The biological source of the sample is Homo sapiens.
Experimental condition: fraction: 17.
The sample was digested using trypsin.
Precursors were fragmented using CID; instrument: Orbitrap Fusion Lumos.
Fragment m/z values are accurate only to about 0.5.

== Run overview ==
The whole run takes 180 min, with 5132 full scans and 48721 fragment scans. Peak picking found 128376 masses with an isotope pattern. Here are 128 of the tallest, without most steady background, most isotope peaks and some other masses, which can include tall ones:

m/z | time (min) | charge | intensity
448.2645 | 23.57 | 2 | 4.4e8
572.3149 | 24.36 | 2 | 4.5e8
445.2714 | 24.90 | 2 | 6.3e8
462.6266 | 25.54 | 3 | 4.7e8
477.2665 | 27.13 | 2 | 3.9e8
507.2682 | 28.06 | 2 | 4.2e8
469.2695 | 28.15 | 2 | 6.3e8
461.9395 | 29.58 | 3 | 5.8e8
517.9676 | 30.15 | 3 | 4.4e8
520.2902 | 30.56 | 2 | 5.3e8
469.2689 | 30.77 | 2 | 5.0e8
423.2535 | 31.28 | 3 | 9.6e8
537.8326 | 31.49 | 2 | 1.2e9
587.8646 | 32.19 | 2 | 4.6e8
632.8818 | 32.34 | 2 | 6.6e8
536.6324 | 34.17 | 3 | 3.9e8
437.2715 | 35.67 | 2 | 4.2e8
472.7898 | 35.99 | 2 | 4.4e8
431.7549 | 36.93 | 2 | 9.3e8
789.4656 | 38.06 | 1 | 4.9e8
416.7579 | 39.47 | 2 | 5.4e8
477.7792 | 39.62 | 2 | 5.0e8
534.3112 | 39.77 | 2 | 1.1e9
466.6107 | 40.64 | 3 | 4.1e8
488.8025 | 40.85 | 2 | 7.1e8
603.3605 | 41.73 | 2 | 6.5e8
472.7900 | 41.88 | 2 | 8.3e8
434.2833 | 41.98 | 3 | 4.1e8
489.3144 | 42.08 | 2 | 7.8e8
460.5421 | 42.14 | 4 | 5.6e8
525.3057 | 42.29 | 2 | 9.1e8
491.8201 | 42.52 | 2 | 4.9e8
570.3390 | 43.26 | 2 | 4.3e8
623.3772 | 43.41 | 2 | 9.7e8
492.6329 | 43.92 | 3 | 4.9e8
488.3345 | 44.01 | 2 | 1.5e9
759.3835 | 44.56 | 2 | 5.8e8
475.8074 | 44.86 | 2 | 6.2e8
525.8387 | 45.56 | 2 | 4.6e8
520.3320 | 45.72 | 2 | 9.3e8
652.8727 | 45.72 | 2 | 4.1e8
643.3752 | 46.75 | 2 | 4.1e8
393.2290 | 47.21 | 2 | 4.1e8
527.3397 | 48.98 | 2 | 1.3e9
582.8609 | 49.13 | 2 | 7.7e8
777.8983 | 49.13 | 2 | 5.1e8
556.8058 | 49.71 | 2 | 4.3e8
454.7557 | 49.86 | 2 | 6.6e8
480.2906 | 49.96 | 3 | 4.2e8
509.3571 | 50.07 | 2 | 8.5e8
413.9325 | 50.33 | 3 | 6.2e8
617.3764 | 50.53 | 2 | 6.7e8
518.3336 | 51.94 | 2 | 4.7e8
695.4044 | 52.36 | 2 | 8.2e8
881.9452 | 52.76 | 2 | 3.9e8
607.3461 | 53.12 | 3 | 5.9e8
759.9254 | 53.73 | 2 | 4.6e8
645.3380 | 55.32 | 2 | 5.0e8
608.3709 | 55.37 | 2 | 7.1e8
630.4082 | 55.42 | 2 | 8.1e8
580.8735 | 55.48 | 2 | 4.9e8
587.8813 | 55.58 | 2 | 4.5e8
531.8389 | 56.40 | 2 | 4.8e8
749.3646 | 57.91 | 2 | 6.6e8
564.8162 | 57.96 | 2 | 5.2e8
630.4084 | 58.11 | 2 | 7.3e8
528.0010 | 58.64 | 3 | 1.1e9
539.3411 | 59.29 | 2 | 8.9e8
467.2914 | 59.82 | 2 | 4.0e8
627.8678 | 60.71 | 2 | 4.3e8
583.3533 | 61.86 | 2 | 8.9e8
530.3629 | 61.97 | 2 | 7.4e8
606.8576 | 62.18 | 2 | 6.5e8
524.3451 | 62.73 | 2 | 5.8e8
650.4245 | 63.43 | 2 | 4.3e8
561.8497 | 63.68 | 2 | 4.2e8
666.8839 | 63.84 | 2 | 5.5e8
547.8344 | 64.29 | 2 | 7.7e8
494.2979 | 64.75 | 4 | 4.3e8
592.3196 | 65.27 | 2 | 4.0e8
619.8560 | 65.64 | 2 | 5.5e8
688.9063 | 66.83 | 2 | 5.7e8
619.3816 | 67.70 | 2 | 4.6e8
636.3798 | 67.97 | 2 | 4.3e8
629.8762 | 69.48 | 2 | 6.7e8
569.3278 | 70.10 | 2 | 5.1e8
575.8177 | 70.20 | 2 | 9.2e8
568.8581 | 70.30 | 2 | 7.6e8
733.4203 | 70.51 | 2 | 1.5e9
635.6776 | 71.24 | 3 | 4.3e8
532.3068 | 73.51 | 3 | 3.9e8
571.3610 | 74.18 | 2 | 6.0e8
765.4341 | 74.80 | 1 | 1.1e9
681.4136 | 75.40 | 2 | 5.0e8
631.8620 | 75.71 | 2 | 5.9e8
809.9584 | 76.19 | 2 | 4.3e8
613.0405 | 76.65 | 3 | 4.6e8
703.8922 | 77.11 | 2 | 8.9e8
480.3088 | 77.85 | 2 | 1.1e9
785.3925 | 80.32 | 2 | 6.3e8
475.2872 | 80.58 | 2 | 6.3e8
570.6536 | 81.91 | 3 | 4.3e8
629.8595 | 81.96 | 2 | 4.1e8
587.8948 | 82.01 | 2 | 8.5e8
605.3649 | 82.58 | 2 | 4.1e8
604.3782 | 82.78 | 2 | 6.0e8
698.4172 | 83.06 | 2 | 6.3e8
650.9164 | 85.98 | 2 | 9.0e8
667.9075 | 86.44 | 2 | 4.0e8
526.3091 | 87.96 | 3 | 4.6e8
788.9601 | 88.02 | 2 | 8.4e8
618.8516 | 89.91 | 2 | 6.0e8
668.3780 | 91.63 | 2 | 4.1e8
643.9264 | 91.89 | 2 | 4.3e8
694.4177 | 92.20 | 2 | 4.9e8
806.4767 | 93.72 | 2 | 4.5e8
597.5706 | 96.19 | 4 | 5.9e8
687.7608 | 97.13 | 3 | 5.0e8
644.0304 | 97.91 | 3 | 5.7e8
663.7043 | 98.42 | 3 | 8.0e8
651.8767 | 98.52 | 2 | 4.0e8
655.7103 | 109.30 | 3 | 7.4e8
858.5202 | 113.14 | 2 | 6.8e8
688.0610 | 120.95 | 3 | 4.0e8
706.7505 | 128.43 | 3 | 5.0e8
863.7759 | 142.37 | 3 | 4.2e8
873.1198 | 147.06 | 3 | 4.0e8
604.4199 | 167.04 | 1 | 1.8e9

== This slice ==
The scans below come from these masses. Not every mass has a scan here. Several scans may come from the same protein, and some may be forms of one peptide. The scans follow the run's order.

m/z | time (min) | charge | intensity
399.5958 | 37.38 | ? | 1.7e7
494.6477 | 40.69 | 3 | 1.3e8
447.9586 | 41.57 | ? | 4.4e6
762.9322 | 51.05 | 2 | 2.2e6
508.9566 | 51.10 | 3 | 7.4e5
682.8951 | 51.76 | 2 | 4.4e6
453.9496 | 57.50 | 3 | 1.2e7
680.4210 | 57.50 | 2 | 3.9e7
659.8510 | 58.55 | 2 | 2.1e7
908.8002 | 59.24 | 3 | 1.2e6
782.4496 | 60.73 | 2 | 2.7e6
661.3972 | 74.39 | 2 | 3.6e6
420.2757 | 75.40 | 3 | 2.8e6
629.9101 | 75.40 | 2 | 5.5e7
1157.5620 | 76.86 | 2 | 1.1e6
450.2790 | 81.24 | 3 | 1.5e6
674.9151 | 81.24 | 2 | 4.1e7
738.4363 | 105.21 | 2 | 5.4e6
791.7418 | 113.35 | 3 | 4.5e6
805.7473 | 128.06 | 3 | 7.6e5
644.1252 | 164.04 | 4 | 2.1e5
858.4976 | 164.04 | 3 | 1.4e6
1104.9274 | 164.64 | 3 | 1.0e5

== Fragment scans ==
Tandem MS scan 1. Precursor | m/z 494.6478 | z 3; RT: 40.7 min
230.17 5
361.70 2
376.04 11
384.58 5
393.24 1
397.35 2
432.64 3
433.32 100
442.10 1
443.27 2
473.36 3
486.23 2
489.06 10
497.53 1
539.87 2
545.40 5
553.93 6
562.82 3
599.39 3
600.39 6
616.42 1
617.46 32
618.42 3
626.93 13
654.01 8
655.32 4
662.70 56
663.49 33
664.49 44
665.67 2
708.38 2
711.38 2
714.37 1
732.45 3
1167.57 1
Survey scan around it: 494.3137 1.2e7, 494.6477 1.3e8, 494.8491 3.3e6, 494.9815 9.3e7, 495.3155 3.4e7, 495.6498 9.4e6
Assignment: (tmt)-RRPEPQLK(tmt) (prob. 0.95)
From: Fibroblast growth factor 12 (FGF12, P61328) (or a close relative)
Matched peaks: 433.32 (b(5)²⁺), 617.46 (y(3)), 376.04 (y(1)), 489.06 (y(2)), 553.93 (b(7)²⁺), 384.58 (b(4)²⁺), 618.42 (y(3) 13C), 714.37 (y(4))

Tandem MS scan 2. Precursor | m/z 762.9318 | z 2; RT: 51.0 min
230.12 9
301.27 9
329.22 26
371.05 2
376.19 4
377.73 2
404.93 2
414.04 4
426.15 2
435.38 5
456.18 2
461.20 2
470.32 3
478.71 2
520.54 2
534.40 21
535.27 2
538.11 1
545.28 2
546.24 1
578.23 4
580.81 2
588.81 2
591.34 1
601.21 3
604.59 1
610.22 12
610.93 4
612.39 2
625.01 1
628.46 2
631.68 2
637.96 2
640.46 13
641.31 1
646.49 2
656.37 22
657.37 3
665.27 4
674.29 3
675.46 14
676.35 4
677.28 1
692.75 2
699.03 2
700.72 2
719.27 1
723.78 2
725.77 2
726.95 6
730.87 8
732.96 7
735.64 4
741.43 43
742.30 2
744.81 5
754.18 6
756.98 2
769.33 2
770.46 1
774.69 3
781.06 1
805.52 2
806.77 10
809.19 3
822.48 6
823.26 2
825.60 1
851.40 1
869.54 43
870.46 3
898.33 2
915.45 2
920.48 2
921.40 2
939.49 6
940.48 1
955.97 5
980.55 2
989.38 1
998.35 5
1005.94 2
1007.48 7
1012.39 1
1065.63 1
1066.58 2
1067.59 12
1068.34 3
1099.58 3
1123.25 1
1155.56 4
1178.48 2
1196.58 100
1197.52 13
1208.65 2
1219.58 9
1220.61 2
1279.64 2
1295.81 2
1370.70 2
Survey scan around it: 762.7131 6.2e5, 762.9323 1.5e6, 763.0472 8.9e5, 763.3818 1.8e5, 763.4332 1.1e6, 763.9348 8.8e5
Assignment: (tmt)-VPTEPPATSVAAR (prob. 0.99)
From: Zinc finger protein 592 (ZNF592, Q92610)
Matched peaks: 1196.58 (y(12)), 869.54 (y(9)), 329.22 (b(1)), 656.37 (b(4)), 675.46 (y(7)), 1197.52 (y(12) 13C), 301.27 (a(1)), 822.48 (a(6)), 435.38 (y(9)²⁺), 676.35 (y(7) 13C), 870.46 (y(9) 13C), 1099.58 (y(11)), 1208.65 (b(10)), 980.55 (y(10)-H2O), 1279.64 (b(11)), 921.40 (b(7))

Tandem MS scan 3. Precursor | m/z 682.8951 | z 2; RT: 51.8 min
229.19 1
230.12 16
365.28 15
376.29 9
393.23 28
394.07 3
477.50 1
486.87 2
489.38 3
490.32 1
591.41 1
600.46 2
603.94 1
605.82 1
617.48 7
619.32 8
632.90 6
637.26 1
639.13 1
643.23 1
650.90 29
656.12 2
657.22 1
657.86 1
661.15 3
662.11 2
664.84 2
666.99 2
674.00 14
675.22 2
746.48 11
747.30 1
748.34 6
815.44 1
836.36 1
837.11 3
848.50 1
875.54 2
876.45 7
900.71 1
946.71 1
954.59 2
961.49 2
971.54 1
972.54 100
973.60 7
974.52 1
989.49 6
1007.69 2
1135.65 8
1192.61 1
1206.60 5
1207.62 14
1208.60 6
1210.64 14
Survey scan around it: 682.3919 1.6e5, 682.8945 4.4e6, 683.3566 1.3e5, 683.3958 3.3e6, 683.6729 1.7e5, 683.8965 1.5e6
Assignment: (tmt)-YPEEQLK(tmt) (prob. 0.99)
From: Zinc fingers and homeoboxes protein 3 (ZHX3, Q9H4I2)
Matched peaks: 972.54 (y(6)), 393.23 (b(1)), 365.28 (a(1)), 674.00 (p-H2O²⁺), 746.48 (y(4)), 376.29 (y(1)), 619.32 (b(3)), 876.45 (b(5)), 617.48 (y(3)), 973.60 (y(6) 13C), 989.49 (b(6)), 748.34 (b(4)), 489.38 (y(2)), 394.07 (b(1) 13C), 954.59 (y(6)-H2O), 747.30 (y(4) 13C)

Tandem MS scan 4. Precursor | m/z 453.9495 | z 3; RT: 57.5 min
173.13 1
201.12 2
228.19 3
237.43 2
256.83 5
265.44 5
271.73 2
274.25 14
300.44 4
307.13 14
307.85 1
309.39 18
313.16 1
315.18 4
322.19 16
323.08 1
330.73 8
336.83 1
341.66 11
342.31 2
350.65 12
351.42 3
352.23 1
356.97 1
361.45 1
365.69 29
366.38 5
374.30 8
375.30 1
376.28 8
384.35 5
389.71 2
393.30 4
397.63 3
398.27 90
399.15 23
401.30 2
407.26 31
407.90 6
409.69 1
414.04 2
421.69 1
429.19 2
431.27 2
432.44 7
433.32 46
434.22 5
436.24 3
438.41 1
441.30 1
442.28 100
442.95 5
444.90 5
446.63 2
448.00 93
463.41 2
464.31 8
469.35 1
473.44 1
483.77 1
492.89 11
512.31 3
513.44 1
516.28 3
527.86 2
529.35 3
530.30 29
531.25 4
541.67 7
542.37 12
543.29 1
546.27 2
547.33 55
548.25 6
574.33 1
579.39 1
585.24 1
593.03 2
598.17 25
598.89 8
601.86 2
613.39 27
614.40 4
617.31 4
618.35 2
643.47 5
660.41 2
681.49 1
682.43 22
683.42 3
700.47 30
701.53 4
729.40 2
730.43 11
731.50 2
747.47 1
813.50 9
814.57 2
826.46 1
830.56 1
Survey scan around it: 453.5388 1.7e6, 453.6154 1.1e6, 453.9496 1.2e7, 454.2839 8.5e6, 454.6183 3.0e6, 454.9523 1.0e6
Assignment: (tmt)-AQLASLNGK(tmt) (prob. 0.99)
From: Deoxycytidine kinase (DCK, P27707)
Matched peaks: 448.00 (p-H2O³⁺), 398.27 (b(6)-H2O²⁺), 547.33 (y(3)), 433.32 (y(2)), 407.26 (b(6)²⁺), 700.47 (b(5)), 365.69 (y(5)-NH3²⁺ or y(5)-H2O²⁺), 530.30 (y(8)²⁺ or y(3)-NH3), 613.39 (b(4)), 682.43 (b(5)-H2O), 307.13 (b(4)²⁺), 274.25 (y(3)²⁺), 542.37 (b(3)), 350.65 (b(5)²⁺), 341.66 (b(5)-H2O²⁺), 492.89 (b(8)²⁺), 730.43 (y(5)-NH3), 813.50 (b(6)), 374.30 (y(5)²⁺), 376.28 (y(1)), 330.73 (y(4)²⁺), 464.31 (b(7)²⁺), 548.25 (y(3) 13C), 434.22 (y(2) 13C), 614.40 (b(4) 13C), 701.53 (b(5) 13C), 529.35 (y(3)-H2O), 731.50 (y(5)-NH3 13C), 814.57 (b(6) 13C), 543.29 (b(3) 13C)

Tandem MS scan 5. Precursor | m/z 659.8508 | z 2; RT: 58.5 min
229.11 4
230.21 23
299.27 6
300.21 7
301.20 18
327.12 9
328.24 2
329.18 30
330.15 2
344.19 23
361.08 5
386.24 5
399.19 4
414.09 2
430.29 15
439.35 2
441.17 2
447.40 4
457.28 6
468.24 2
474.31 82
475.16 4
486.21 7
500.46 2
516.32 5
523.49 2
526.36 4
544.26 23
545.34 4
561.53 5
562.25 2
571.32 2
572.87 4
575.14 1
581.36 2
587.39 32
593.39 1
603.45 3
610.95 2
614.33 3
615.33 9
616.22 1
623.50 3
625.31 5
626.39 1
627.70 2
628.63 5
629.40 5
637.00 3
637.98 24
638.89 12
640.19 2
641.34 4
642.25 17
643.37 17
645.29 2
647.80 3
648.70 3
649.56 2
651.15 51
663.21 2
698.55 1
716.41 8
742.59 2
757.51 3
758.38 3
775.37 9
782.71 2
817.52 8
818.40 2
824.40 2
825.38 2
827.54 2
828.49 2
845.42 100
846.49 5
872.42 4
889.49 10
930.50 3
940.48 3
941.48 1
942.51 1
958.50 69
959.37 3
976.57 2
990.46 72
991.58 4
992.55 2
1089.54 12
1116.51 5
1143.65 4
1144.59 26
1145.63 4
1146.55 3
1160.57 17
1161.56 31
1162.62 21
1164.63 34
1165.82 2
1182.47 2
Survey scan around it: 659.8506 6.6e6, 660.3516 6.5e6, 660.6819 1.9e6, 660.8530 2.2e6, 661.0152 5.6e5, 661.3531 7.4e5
Assignment: (tmt)-VTNDGEIWR (prob. 0.99)
From: Tetratricopeptide repeat protein 27 (TTC27, Q6P3X3)
Matched peaks: 845.42 (b(6)), 474.31 (y(3)), 990.46 (y(8)), 958.50 (b(7)), 651.15 (p-H2O²⁺), 329.18 (b(1)), 1144.59 (b(8)), 344.19 (y(2)-NH3), 544.26 (b(3)), 301.20 (a(1)), 643.37 (y(5)-NH3), 642.25 (b(4)-NH3 or y(5)-H2O), 430.29 (b(2)), 889.49 (y(7)), 775.37 (y(6)), 716.41 (b(5)), 457.28 (y(3)-NH3), 846.49 (b(6) 13C), 516.32 (a(3)), 361.08 (y(2)), 526.36 (b(3)-H2O), 475.16 (y(3) 13C), 991.58 (y(8) 13C), 545.34 (b(3) 13C), 872.42 (y(7)-NH3), 641.34 (b(4)-H2O), 1145.63 (b(8) 13C), 959.37 (b(7) 13C), 603.45 (y(4)), 930.50 (a(7)), 940.48 (b(7)-H2O), 758.38 (y(6)-NH3)

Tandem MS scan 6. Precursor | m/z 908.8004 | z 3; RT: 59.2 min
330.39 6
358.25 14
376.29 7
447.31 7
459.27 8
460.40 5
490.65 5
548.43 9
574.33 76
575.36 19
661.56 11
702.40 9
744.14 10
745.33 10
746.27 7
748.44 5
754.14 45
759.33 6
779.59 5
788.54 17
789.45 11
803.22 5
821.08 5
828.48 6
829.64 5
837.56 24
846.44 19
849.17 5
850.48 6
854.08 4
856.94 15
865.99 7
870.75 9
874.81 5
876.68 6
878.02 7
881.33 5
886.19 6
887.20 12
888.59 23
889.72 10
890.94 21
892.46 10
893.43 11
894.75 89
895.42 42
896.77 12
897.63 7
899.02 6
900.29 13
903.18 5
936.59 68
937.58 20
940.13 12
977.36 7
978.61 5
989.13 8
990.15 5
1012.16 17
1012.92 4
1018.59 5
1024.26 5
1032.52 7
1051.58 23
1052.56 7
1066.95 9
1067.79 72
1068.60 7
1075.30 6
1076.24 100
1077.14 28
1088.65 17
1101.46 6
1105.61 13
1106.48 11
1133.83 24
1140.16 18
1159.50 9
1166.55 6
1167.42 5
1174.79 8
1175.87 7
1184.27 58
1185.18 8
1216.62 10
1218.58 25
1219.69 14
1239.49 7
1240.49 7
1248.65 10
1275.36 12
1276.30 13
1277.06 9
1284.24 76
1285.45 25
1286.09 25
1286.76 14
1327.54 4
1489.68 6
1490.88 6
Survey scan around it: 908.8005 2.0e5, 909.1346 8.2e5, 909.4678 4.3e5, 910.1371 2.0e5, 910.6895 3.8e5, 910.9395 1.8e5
Assignment: (tmt)-QTDQGSMQIPSRDDSTSLTAK(tmt) (prob. 0.99)
From: Myomegalin (PDE4DIP, Q5VU43)
Matched peaks: 1076.24 (y(18)²⁺), 894.75 (b(14)²⁺), 574.33 (b(3)), 936.59 (y(7)), 1184.27 (y(20)²⁺), 754.14 (y(12)²⁺), 1218.58 (b(9)), 837.56 (b(13)²⁺), 1133.83 (y(19)²⁺), 1051.58 (y(8)), 937.58 (y(7) 13C), 575.36 (b(3) 13C), 846.44 (b(6)), 1012.16 (y(17)²⁺), 358.25 (b(1)), 1219.69 (b(9) 13C), 1105.61 (b(8)), 940.13 (y(15)²⁺), 661.56 (y(4)), 548.43 (y(3)), 702.40 (b(4)), 989.13 (b(16)²⁺), 459.27 (b(2)), 376.29 (y(1)), 977.36 (b(7)), 447.31 (y(2)), 1052.56 (y(8) 13C), 1032.52 (b(17)²⁺), 759.33 (b(5)), 748.44 (y(5))

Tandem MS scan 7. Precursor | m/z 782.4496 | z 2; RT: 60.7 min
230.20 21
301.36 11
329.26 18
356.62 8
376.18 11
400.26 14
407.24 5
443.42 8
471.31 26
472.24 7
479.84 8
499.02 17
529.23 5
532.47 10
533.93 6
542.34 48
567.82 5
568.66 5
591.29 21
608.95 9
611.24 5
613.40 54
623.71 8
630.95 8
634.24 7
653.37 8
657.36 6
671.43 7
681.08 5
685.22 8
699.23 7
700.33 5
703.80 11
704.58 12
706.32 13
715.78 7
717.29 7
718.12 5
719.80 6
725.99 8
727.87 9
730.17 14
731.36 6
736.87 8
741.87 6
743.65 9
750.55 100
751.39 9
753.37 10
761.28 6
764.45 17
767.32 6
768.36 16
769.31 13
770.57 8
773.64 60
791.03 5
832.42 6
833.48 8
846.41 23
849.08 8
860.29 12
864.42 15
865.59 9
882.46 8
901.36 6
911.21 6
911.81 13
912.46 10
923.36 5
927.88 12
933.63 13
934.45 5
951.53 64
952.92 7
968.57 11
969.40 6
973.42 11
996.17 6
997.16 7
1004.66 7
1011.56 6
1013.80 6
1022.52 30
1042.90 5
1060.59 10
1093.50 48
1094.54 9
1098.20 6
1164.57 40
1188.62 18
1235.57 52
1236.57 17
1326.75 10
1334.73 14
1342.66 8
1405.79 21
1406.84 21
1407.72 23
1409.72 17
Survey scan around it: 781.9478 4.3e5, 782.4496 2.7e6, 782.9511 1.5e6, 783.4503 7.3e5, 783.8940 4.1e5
Assignment: (tmt)-VAAAASC(cam)LSQK(tmt) (prob. 0.99)
From: G2/mitotic-specific cyclin-B2 (CCNB2, O95067)
Matched peaks: 951.53 (y(6)), 773.64 (p-H2O²⁺), 613.40 (b(5)), 1235.57 (y(10)), 1093.50 (y(8)), 542.34 (b(4)), 1164.57 (y(9)), 1022.52 (y(7)), 471.31 (b(3)), 846.41 (y(5)-H2O), 591.29 (y(3)), 329.26 (b(1)), 1188.62 (b(10)), 1236.57 (y(10) 13C), 864.42 (y(5)), 400.26 (b(2)), 704.58 (y(4)), 860.29 (b(7)), 973.42 (b(8)), 376.18 (y(1)), 301.36 (a(1)), 1060.59 (b(9)), 865.59 (y(5) 13C), 1094.54 (y(8) 13C), 443.42 (a(3)), 472.24 (b(3) 13C), 1004.66 (y(7)-H2O), 832.42 (a(7))

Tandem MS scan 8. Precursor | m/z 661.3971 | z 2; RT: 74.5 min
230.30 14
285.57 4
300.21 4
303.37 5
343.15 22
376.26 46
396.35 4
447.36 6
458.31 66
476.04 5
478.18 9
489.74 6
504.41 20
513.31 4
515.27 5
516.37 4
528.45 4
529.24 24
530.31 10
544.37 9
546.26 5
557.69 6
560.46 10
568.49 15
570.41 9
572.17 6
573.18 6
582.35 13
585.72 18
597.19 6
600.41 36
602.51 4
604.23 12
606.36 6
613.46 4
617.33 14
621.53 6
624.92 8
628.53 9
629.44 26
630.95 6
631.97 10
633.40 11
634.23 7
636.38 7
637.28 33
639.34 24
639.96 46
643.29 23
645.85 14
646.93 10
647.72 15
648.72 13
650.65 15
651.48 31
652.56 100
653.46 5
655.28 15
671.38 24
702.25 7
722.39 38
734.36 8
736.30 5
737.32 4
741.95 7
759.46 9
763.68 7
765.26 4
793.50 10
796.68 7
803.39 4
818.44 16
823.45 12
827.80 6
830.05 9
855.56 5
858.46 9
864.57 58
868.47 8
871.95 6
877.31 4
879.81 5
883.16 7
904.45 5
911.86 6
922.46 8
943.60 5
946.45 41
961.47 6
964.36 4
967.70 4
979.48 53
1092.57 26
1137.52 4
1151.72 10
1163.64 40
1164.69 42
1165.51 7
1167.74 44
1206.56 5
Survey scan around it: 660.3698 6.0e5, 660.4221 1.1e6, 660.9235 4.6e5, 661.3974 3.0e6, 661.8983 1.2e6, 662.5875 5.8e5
Assignment: (tmt)-LDAAAFQK(tmt) (prob. 0.99)
From: Nucleoside diphosphate-linked moiety X motif 6 (NUDT6, P53370)
Matched peaks: 652.56 (p-H2O²⁺), 458.31 (b(2)), 864.57 (y(6)), 979.48 (y(7)), 376.26 (y(1)), 946.45 (b(7)), 722.39 (y(4)), 600.41 (b(4)), 651.48 (y(3)), 671.38 (b(5)), 529.24 (b(3)), 343.15 (b(1)), 504.41 (y(2)), 818.44 (b(6)), 582.35 (b(4)-H2O), 633.40 (y(3)-H2O), 793.50 (y(5)), 530.31 (b(3) 13C), 961.47 (y(7)-H2O)

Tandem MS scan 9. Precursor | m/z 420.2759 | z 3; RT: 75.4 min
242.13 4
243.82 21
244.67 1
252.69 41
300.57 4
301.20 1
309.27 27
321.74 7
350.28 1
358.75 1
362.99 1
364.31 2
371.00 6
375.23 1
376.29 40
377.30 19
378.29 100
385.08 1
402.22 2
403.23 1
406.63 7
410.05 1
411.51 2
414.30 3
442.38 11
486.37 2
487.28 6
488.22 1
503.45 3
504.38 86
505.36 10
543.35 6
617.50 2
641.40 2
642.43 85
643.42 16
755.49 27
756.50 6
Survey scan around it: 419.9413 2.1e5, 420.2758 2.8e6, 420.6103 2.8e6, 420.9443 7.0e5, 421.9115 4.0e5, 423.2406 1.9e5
Assignment: (tmt)-LAEVIQK(tmt) (prob. 0.98)
From: Aldehyde dehydrogenase family 16 member A1 (ALDH16A1, Q8IZ83)
Matched peaks: 378.29 (b(5)²⁺), 504.38 (y(2)), 642.43 (b(4)), 252.69 (y(2)²⁺), 376.29 (y(1)), 755.49 (b(5)), 309.27 (y(3)²⁺), 643.42 (b(4) 13C), 442.38 (b(6)²⁺), 505.36 (y(2) 13C), 321.74 (b(4)²⁺), 543.35 (b(3)), 756.50 (b(5) 13C), 487.28 (y(2)-NH3), 617.50 (y(3)), 488.22 (y(2)-NH3 13C)

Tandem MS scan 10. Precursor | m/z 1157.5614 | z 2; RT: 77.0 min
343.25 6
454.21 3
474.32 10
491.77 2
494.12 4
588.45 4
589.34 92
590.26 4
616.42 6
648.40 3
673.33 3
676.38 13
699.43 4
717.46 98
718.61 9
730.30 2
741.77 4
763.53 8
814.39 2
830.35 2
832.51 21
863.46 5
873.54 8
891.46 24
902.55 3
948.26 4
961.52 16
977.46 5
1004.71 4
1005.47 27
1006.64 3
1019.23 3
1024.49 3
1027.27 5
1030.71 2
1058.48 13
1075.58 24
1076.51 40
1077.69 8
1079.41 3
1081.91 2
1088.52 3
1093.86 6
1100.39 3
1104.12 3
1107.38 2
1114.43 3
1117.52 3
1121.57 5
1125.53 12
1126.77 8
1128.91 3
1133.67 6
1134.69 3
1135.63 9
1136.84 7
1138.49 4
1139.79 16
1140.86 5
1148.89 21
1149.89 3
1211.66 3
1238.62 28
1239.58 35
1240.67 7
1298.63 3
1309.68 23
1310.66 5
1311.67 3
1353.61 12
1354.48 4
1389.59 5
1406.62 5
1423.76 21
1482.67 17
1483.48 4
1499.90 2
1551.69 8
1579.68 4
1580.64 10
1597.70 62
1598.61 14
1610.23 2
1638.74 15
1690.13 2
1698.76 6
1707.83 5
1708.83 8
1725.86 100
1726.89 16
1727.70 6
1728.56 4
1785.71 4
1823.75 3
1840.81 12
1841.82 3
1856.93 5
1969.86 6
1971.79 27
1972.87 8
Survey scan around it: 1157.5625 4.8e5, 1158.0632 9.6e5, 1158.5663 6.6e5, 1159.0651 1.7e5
Assignment: (tmt)-IMDSSQNAYNEDTSALVAR (prob. 0.99)
From: DNA replication complex GINS protein PSF3 (GINS3, Q9BRX5)
Matched peaks: 1725.86 (y(16)), 717.46 (y(7)), 589.34 (b(3)), 1597.70 (b(12)), 1076.51 (b(8)), 1239.58 (b(9)), 1238.62 (y(11)), 1005.47 (b(7)), 1971.79 (y(18)), 1075.58 (y(10)), 891.46 (b(6)), 1309.68 (y(12)), 832.51 (y(8)), 1423.76 (y(13)), 1148.89 (p-H2O²⁺), 1482.67 (b(11)), 1726.89 (y(16) 13C), 961.52 (y(9)), 1638.74 (y(15)), 1598.61 (b(12) 13C), 676.38 (b(4)), 1058.48 (b(8)-H2O or y(10)-NH3), 1353.61 (b(10)), 1840.81 (y(17)), 474.32 (b(2)), 1580.64 (b(12)-NH3), 718.61 (y(7) 13C), 1551.69 (y(14)), 1972.87 (y(18) 13C), 1077.69 (b(8) 13C), 1708.83 (y(16)-NH3), 763.53 (b(5)), 873.54 (b(6)-H2O), 1240.67 (b(9) 13C), 1698.76 (b(13)), 1969.86 (b(16)), 616.42 (y(6)), 343.25 (b(1)), 1707.83 (y(16)-H2O), 977.46 (a(7)), 1856.93 (b(15)), 1406.62 (y(13)-NH3), 1310.66 (y(12) 13C), 590.26 (b(3) 13C), 699.43 (y(7)-H2O), 1785.71 (b(14)), 1354.48 (b(10) 13C), 1579.68 (b(12)-H2O), 1483.48 (b(11) 13C), 1841.82 (y(17) 13C), 1211.66 (a(9)), 1823.75 (y(17)-NH3), 1006.64 (b(7) 13C), 648.40 (a(4)), 814.39 (y(8)-H2O)

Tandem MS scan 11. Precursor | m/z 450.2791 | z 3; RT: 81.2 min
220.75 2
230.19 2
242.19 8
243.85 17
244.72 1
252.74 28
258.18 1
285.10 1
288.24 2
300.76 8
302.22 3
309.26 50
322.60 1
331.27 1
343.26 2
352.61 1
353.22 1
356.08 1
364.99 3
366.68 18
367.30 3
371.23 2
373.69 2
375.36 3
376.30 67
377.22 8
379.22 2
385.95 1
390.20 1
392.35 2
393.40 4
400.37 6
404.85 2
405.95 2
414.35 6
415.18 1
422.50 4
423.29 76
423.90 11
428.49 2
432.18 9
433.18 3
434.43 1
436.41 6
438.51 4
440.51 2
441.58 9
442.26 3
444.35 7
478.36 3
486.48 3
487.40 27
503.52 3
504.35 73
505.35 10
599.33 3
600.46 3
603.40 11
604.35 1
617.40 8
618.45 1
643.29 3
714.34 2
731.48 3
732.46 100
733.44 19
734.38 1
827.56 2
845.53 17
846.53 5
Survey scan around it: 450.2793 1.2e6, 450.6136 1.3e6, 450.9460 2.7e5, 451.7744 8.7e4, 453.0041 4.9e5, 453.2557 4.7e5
Assignment: (tmt)-LPYELQK(tmt) (prob. 0.90); else (tmt)-YQPLLEK(tmt) (prob. 0.10)
The fragments do not clearly separate these candidates.
From: Heat shock 70 kDa protein 4L (HSPA4L, O95757)
Matched peaks (first sequence): 732.46 (b(4)), 423.29 (b(5)²⁺), 504.35 (y(2)), 376.30 (y(1)), 309.26 (y(3)²⁺), 252.74 (y(2)²⁺), 487.40 (b(6)²⁺ or y(2)-NH3), 733.44 (b(4) 13C), 366.68 (b(4)²⁺), 845.53 (b(5)), 603.40 (b(3)), 505.35 (y(2) 13C), 617.40 (y(3)), 377.22 (y(1) 13C), 846.53 (b(5) 13C), 343.26 (b(1)), 373.69 (y(4)²⁺), 618.45 (y(3) 13C), 604.35 (b(3) 13C)

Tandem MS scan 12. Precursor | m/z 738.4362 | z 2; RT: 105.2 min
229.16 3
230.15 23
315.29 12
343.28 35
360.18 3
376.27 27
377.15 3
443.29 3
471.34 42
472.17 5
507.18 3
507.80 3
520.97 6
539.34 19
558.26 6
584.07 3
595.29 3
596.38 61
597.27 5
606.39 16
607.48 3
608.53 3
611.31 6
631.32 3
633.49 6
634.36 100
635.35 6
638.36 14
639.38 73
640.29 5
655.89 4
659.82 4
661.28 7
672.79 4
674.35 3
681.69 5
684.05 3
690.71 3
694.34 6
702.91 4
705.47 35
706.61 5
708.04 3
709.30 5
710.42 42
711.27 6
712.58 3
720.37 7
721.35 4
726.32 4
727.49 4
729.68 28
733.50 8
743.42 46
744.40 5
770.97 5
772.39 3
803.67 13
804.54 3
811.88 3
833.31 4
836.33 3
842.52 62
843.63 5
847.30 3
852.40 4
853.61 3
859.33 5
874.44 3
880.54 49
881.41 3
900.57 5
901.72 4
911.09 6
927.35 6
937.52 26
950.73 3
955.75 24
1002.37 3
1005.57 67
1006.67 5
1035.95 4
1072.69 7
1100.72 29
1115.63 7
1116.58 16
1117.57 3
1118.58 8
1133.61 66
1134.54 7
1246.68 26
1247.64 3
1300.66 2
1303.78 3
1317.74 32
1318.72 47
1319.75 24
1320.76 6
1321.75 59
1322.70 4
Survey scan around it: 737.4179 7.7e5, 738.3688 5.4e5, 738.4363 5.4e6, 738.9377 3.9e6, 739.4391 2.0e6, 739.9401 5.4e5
Assignment: (tmt)-LQYVFGYK(tmt) (prob. 0.99)
From: Non-structural maintenance of chromosomes element 3 homolog (NSMCE3, Q96MG7)
Matched peaks: 634.36 (b(3)), 1005.57 (y(6)), 1133.61 (y(7)), 842.52 (y(5)), 596.38 (y(3)), 880.54 (b(5)), 743.42 (y(4)), 471.34 (b(2)), 343.28 (b(1)), 1100.72 (b(7)), 729.68 (p-H2O²⁺), 376.27 (y(1)), 937.52 (b(6)), 539.34 (y(2)), 606.39 (a(3)), 1116.58 (y(7)-NH3), 315.29 (a(1)), 733.50 (b(4)), 1134.54 (y(7) 13C), 1115.63 (y(7)-H2O), 635.35 (b(3) 13C), 1006.67 (y(6) 13C), 472.17 (b(2) 13C), 744.40 (y(4) 13C), 597.27 (y(3) 13C), 843.63 (y(5) 13C), 881.41 (b(5) 13C), 443.29 (a(2)), 377.15 (y(1) 13C), 1117.57 (y(7)-NH3 13C)

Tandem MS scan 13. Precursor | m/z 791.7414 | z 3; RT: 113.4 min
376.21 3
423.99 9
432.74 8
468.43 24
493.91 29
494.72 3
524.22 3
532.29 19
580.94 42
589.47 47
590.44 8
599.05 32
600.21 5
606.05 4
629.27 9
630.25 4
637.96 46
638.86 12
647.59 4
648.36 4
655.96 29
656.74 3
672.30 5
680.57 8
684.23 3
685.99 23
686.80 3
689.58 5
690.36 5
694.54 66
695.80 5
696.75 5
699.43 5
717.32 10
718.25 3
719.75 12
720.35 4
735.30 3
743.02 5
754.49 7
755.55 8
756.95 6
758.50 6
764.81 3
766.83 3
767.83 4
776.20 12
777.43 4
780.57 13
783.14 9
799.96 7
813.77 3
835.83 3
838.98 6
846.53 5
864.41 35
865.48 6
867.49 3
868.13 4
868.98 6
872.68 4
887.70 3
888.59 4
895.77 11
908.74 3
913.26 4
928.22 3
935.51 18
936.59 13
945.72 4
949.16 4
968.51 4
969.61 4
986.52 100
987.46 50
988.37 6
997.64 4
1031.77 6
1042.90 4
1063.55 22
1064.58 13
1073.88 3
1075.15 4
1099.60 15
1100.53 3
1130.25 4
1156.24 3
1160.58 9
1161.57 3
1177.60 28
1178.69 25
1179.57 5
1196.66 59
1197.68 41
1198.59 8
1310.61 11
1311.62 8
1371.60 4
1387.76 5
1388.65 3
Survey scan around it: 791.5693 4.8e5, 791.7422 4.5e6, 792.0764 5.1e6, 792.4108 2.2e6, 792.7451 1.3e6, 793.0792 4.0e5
Assignment: (tmt)-ALESSFAQNPLPLDEELDR (prob. 0.99)
From: Zinc fingers and homeoboxes protein 3 (ZHX3, Q9H4I2)
Matched peaks: 986.52 (y(8)), 694.54 (b(11)²⁺), 1196.66 (y(10)), 987.46 (y(8) 13C), 589.47 (b(9)²⁺), 637.96 (b(10)²⁺), 1197.68 (y(10) 13C), 864.41 (b(6)), 599.05 (y(10)²⁺), 655.96 (y(11)²⁺), 493.91 (y(8)²⁺), 1177.60 (b(9)), 1178.69 (b(9) 13C), 468.43 (b(7)²⁺), 1063.55 (b(8)), 532.29 (y(4)), 935.51 (b(7)), 1099.60 (y(9)), 936.59 (b(7) 13C), 1064.58 (b(8) 13C), 719.75 (y(12)²⁺), 1310.61 (y(11)), 717.32 (b(5)), 1160.58 (b(9)-NH3), 432.74 (b(6)²⁺), 1311.62 (y(11) 13C), 755.55 (y(13)²⁺), 865.48 (b(6) 13C), 1387.76 (b(11)), 699.43 (b(5)-H2O), 968.51 (y(8)-H2O), 718.25 (b(5) 13C), 1161.57 (b(9)-NH3 13C), 1100.53 (y(9) 13C), 1388.65 (b(11) 13C)

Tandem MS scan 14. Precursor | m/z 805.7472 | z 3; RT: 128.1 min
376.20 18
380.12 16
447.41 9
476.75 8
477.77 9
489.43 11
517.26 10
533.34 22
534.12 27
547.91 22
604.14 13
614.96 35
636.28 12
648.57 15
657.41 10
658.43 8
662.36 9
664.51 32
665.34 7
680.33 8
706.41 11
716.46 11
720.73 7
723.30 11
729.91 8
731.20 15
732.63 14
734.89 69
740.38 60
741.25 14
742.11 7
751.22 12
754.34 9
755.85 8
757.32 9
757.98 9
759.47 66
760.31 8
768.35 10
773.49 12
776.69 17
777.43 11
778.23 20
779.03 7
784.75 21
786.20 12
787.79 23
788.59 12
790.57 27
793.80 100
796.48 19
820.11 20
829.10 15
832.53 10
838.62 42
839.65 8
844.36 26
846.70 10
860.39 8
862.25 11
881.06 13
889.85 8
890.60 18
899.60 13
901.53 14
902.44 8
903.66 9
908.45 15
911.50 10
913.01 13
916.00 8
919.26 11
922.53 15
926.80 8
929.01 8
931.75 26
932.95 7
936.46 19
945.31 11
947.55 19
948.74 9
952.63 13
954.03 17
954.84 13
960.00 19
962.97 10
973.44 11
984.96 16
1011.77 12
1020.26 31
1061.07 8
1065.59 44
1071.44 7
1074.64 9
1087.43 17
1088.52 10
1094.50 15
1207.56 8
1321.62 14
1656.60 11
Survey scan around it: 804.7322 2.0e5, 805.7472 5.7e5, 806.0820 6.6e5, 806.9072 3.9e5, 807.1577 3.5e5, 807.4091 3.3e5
Assignment: (ac)-AQHDFVPAWLNFSTPQSAK(tmt) (prob. 0.99)
From: Vasculin-like protein 1 (GPBP1L1, Q9HC44)
Matched peaks: 734.89 (b(12)²⁺), 759.47 (y(5)), 740.38 (b(6)), 838.62 (y(13)²⁺), 1020.26 (b(18)²⁺), 547.91 (b(9)²⁺ or y(8)²⁺), 947.55 (y(7)), 376.20 (y(1)), 984.96 (b(17)²⁺), 1094.50 (b(9)), 829.10 (b(14)²⁺), 908.45 (b(8)), 741.25 (b(6) 13C), 1321.62 (b(11)), 723.30 (b(6)-NH3), 447.41 (y(2)), 662.36 (y(4)), 948.74 (y(7) 13C), 754.34 (y(11)²⁺), 860.39 (y(6)), 760.31 (y(5) 13C), 1207.56 (b(10))

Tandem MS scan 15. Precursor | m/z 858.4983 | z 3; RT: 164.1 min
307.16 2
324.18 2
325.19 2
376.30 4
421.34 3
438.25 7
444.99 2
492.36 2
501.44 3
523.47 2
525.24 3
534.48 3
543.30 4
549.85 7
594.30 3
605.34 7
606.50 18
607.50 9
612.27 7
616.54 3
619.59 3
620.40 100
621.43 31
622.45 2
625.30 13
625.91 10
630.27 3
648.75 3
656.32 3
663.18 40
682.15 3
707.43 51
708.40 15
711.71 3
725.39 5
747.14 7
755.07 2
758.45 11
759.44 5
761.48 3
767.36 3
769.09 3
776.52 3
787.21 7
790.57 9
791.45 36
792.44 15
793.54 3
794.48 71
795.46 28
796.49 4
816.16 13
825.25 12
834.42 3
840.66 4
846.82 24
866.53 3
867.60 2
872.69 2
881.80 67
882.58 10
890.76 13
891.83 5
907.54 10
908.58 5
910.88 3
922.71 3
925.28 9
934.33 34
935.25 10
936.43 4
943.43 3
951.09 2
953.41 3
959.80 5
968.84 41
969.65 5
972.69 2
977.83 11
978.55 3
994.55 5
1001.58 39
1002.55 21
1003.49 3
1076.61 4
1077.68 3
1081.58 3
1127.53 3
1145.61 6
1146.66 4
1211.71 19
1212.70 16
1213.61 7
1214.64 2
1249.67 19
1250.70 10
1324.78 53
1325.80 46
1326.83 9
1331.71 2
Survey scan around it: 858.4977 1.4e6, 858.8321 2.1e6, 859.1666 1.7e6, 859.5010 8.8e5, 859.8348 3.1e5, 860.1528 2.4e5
Assignment: (tmt)-DFLWPLPIIPASSISSPFK(tmt) (prob. 0.99)
From: Guanine nucleotide exchange factor subunit RIC1 (RIC1, Q4ADV7)
Matched peaks: 620.40 (y(3)), 794.48 (y(5)), 881.80 (b(14)-H2O²⁺), 1324.78 (b(9)), 707.43 (y(4)), 1325.80 (b(9) 13C), 968.84 (b(16)-H2O²⁺), 663.18 (b(9)²⁺), 1001.58 (b(6)), 791.45 (b(4)), 934.33 (b(15)²⁺), 621.43 (y(3) 13C), 795.46 (y(5) 13C), 1002.55 (b(6) 13C), 1211.71 (b(8)), 1249.67 (y(10)), 606.50 (b(8)²⁺), 1212.70 (b(8) 13C), 708.40 (y(4) 13C), 792.44 (b(4) 13C), 625.30 (y(10)²⁺), 890.76 (b(14)²⁺), 825.25 (b(13)-H2O²⁺), 977.83 (b(16)²⁺), 907.54 (y(6)), 1250.70 (y(10) 13C), 790.57 (b(12)²⁺), 925.28 (b(15)-H2O²⁺), 605.34 (b(3)), 908.58 (y(6) 13C), 994.55 (y(7)), 376.30 (y(1)), 1081.58 (y(8)), 492.36 (b(2)), 523.47 (y(2))

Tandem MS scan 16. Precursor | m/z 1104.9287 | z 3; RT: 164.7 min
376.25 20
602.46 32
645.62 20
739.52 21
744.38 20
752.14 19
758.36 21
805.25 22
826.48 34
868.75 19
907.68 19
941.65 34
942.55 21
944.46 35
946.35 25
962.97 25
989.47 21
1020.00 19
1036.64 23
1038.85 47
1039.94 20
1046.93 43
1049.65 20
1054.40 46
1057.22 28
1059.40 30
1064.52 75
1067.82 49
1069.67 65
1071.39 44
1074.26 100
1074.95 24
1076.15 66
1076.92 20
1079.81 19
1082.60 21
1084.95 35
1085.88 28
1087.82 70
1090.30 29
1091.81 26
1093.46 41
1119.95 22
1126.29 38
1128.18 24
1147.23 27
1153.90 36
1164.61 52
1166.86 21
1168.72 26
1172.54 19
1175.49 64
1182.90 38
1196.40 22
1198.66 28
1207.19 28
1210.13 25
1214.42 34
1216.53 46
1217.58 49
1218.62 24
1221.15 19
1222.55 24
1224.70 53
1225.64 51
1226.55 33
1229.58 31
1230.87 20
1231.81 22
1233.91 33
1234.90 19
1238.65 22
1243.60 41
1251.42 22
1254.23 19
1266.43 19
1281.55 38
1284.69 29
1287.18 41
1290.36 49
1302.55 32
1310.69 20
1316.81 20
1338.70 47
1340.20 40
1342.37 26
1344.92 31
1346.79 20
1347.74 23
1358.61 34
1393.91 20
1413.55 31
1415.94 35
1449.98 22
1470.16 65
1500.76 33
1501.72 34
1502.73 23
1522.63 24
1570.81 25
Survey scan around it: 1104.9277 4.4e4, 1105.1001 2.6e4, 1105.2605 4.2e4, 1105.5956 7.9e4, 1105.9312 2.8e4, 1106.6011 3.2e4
Assignment: not identified

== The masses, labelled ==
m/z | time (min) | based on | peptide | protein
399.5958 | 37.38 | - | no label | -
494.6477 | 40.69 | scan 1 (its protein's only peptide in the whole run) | (tmt)-RRPEPQLK(tmt) | FGF12 (or a close relative) (rests on one peptide)
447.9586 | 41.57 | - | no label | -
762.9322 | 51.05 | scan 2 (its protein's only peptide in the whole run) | (tmt)-VPTEPPATSVAAR | ZNF592 (rests on one peptide)
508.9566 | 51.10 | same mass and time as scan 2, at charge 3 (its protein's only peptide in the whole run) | (tmt)-VPTEPPATSVAAR | ZNF592 (rests on one peptide)
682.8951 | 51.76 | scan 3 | (tmt)-YPEEQLK(tmt) | ZHX3
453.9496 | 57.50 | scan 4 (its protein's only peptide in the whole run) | (tmt)-AQLASLNGK(tmt) | DCK (rests on one peptide)
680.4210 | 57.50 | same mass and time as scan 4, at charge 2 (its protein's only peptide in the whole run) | (tmt)-AQLASLNGK(tmt) | DCK (rests on one peptide)
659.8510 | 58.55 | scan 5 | (tmt)-VTNDGEIWR | TTC27
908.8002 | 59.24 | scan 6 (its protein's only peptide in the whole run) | (tmt)-QTDQGSMQIPSRDDSTSLTAK(tmt) | PDE4DIP (rests on one peptide)
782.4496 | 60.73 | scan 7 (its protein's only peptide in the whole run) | (tmt)-VAAAASC(cam)LSQK(tmt) | CCNB2 (rests on one peptide)
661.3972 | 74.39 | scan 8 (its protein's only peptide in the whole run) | (tmt)-LDAAAFQK(tmt) | NUDT6 (rests on one peptide)
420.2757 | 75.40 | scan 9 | (tmt)-LAEVIQK(tmt) | ALDH16A1
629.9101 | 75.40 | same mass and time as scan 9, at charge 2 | (tmt)-LAEVIQK(tmt) | ALDH16A1
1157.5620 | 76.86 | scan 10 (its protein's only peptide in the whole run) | (tmt)-IMDSSQNAYNEDTSALVAR | GINS3 (rests on one peptide)
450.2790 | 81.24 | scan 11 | (tmt)-LPYELQK(tmt) | HSPA4L
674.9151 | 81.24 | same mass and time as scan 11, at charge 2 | (tmt)-LPYELQK(tmt) | HSPA4L
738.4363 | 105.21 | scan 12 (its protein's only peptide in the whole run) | (tmt)-LQYVFGYK(tmt) | NSMCE3 (rests on one peptide)
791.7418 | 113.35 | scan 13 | (tmt)-ALESSFAQNPLPLDEELDR | ZHX3
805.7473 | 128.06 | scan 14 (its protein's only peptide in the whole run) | (ac)-AQHDFVPAWLNFSTPQSAK(tmt) | GPBP1L1 (rests on one peptide)
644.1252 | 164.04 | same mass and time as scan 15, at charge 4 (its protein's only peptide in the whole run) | (tmt)-DFLWPLPIIPASSISSPFK(tmt) | RIC1 (rests on one peptide)
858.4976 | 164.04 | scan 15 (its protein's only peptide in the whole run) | (tmt)-DFLWPLPIIPASSISSPFK(tmt) | RIC1 (rests on one peptide)
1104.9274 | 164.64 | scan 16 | no label | -

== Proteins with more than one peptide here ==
- Scans 3 and 13: 2 peptides of Zinc fingers and homeoboxes protein 3 (ZHX3, Q9H4I2). These scans cover residues 343-349 and 626-644 of its 956 residues.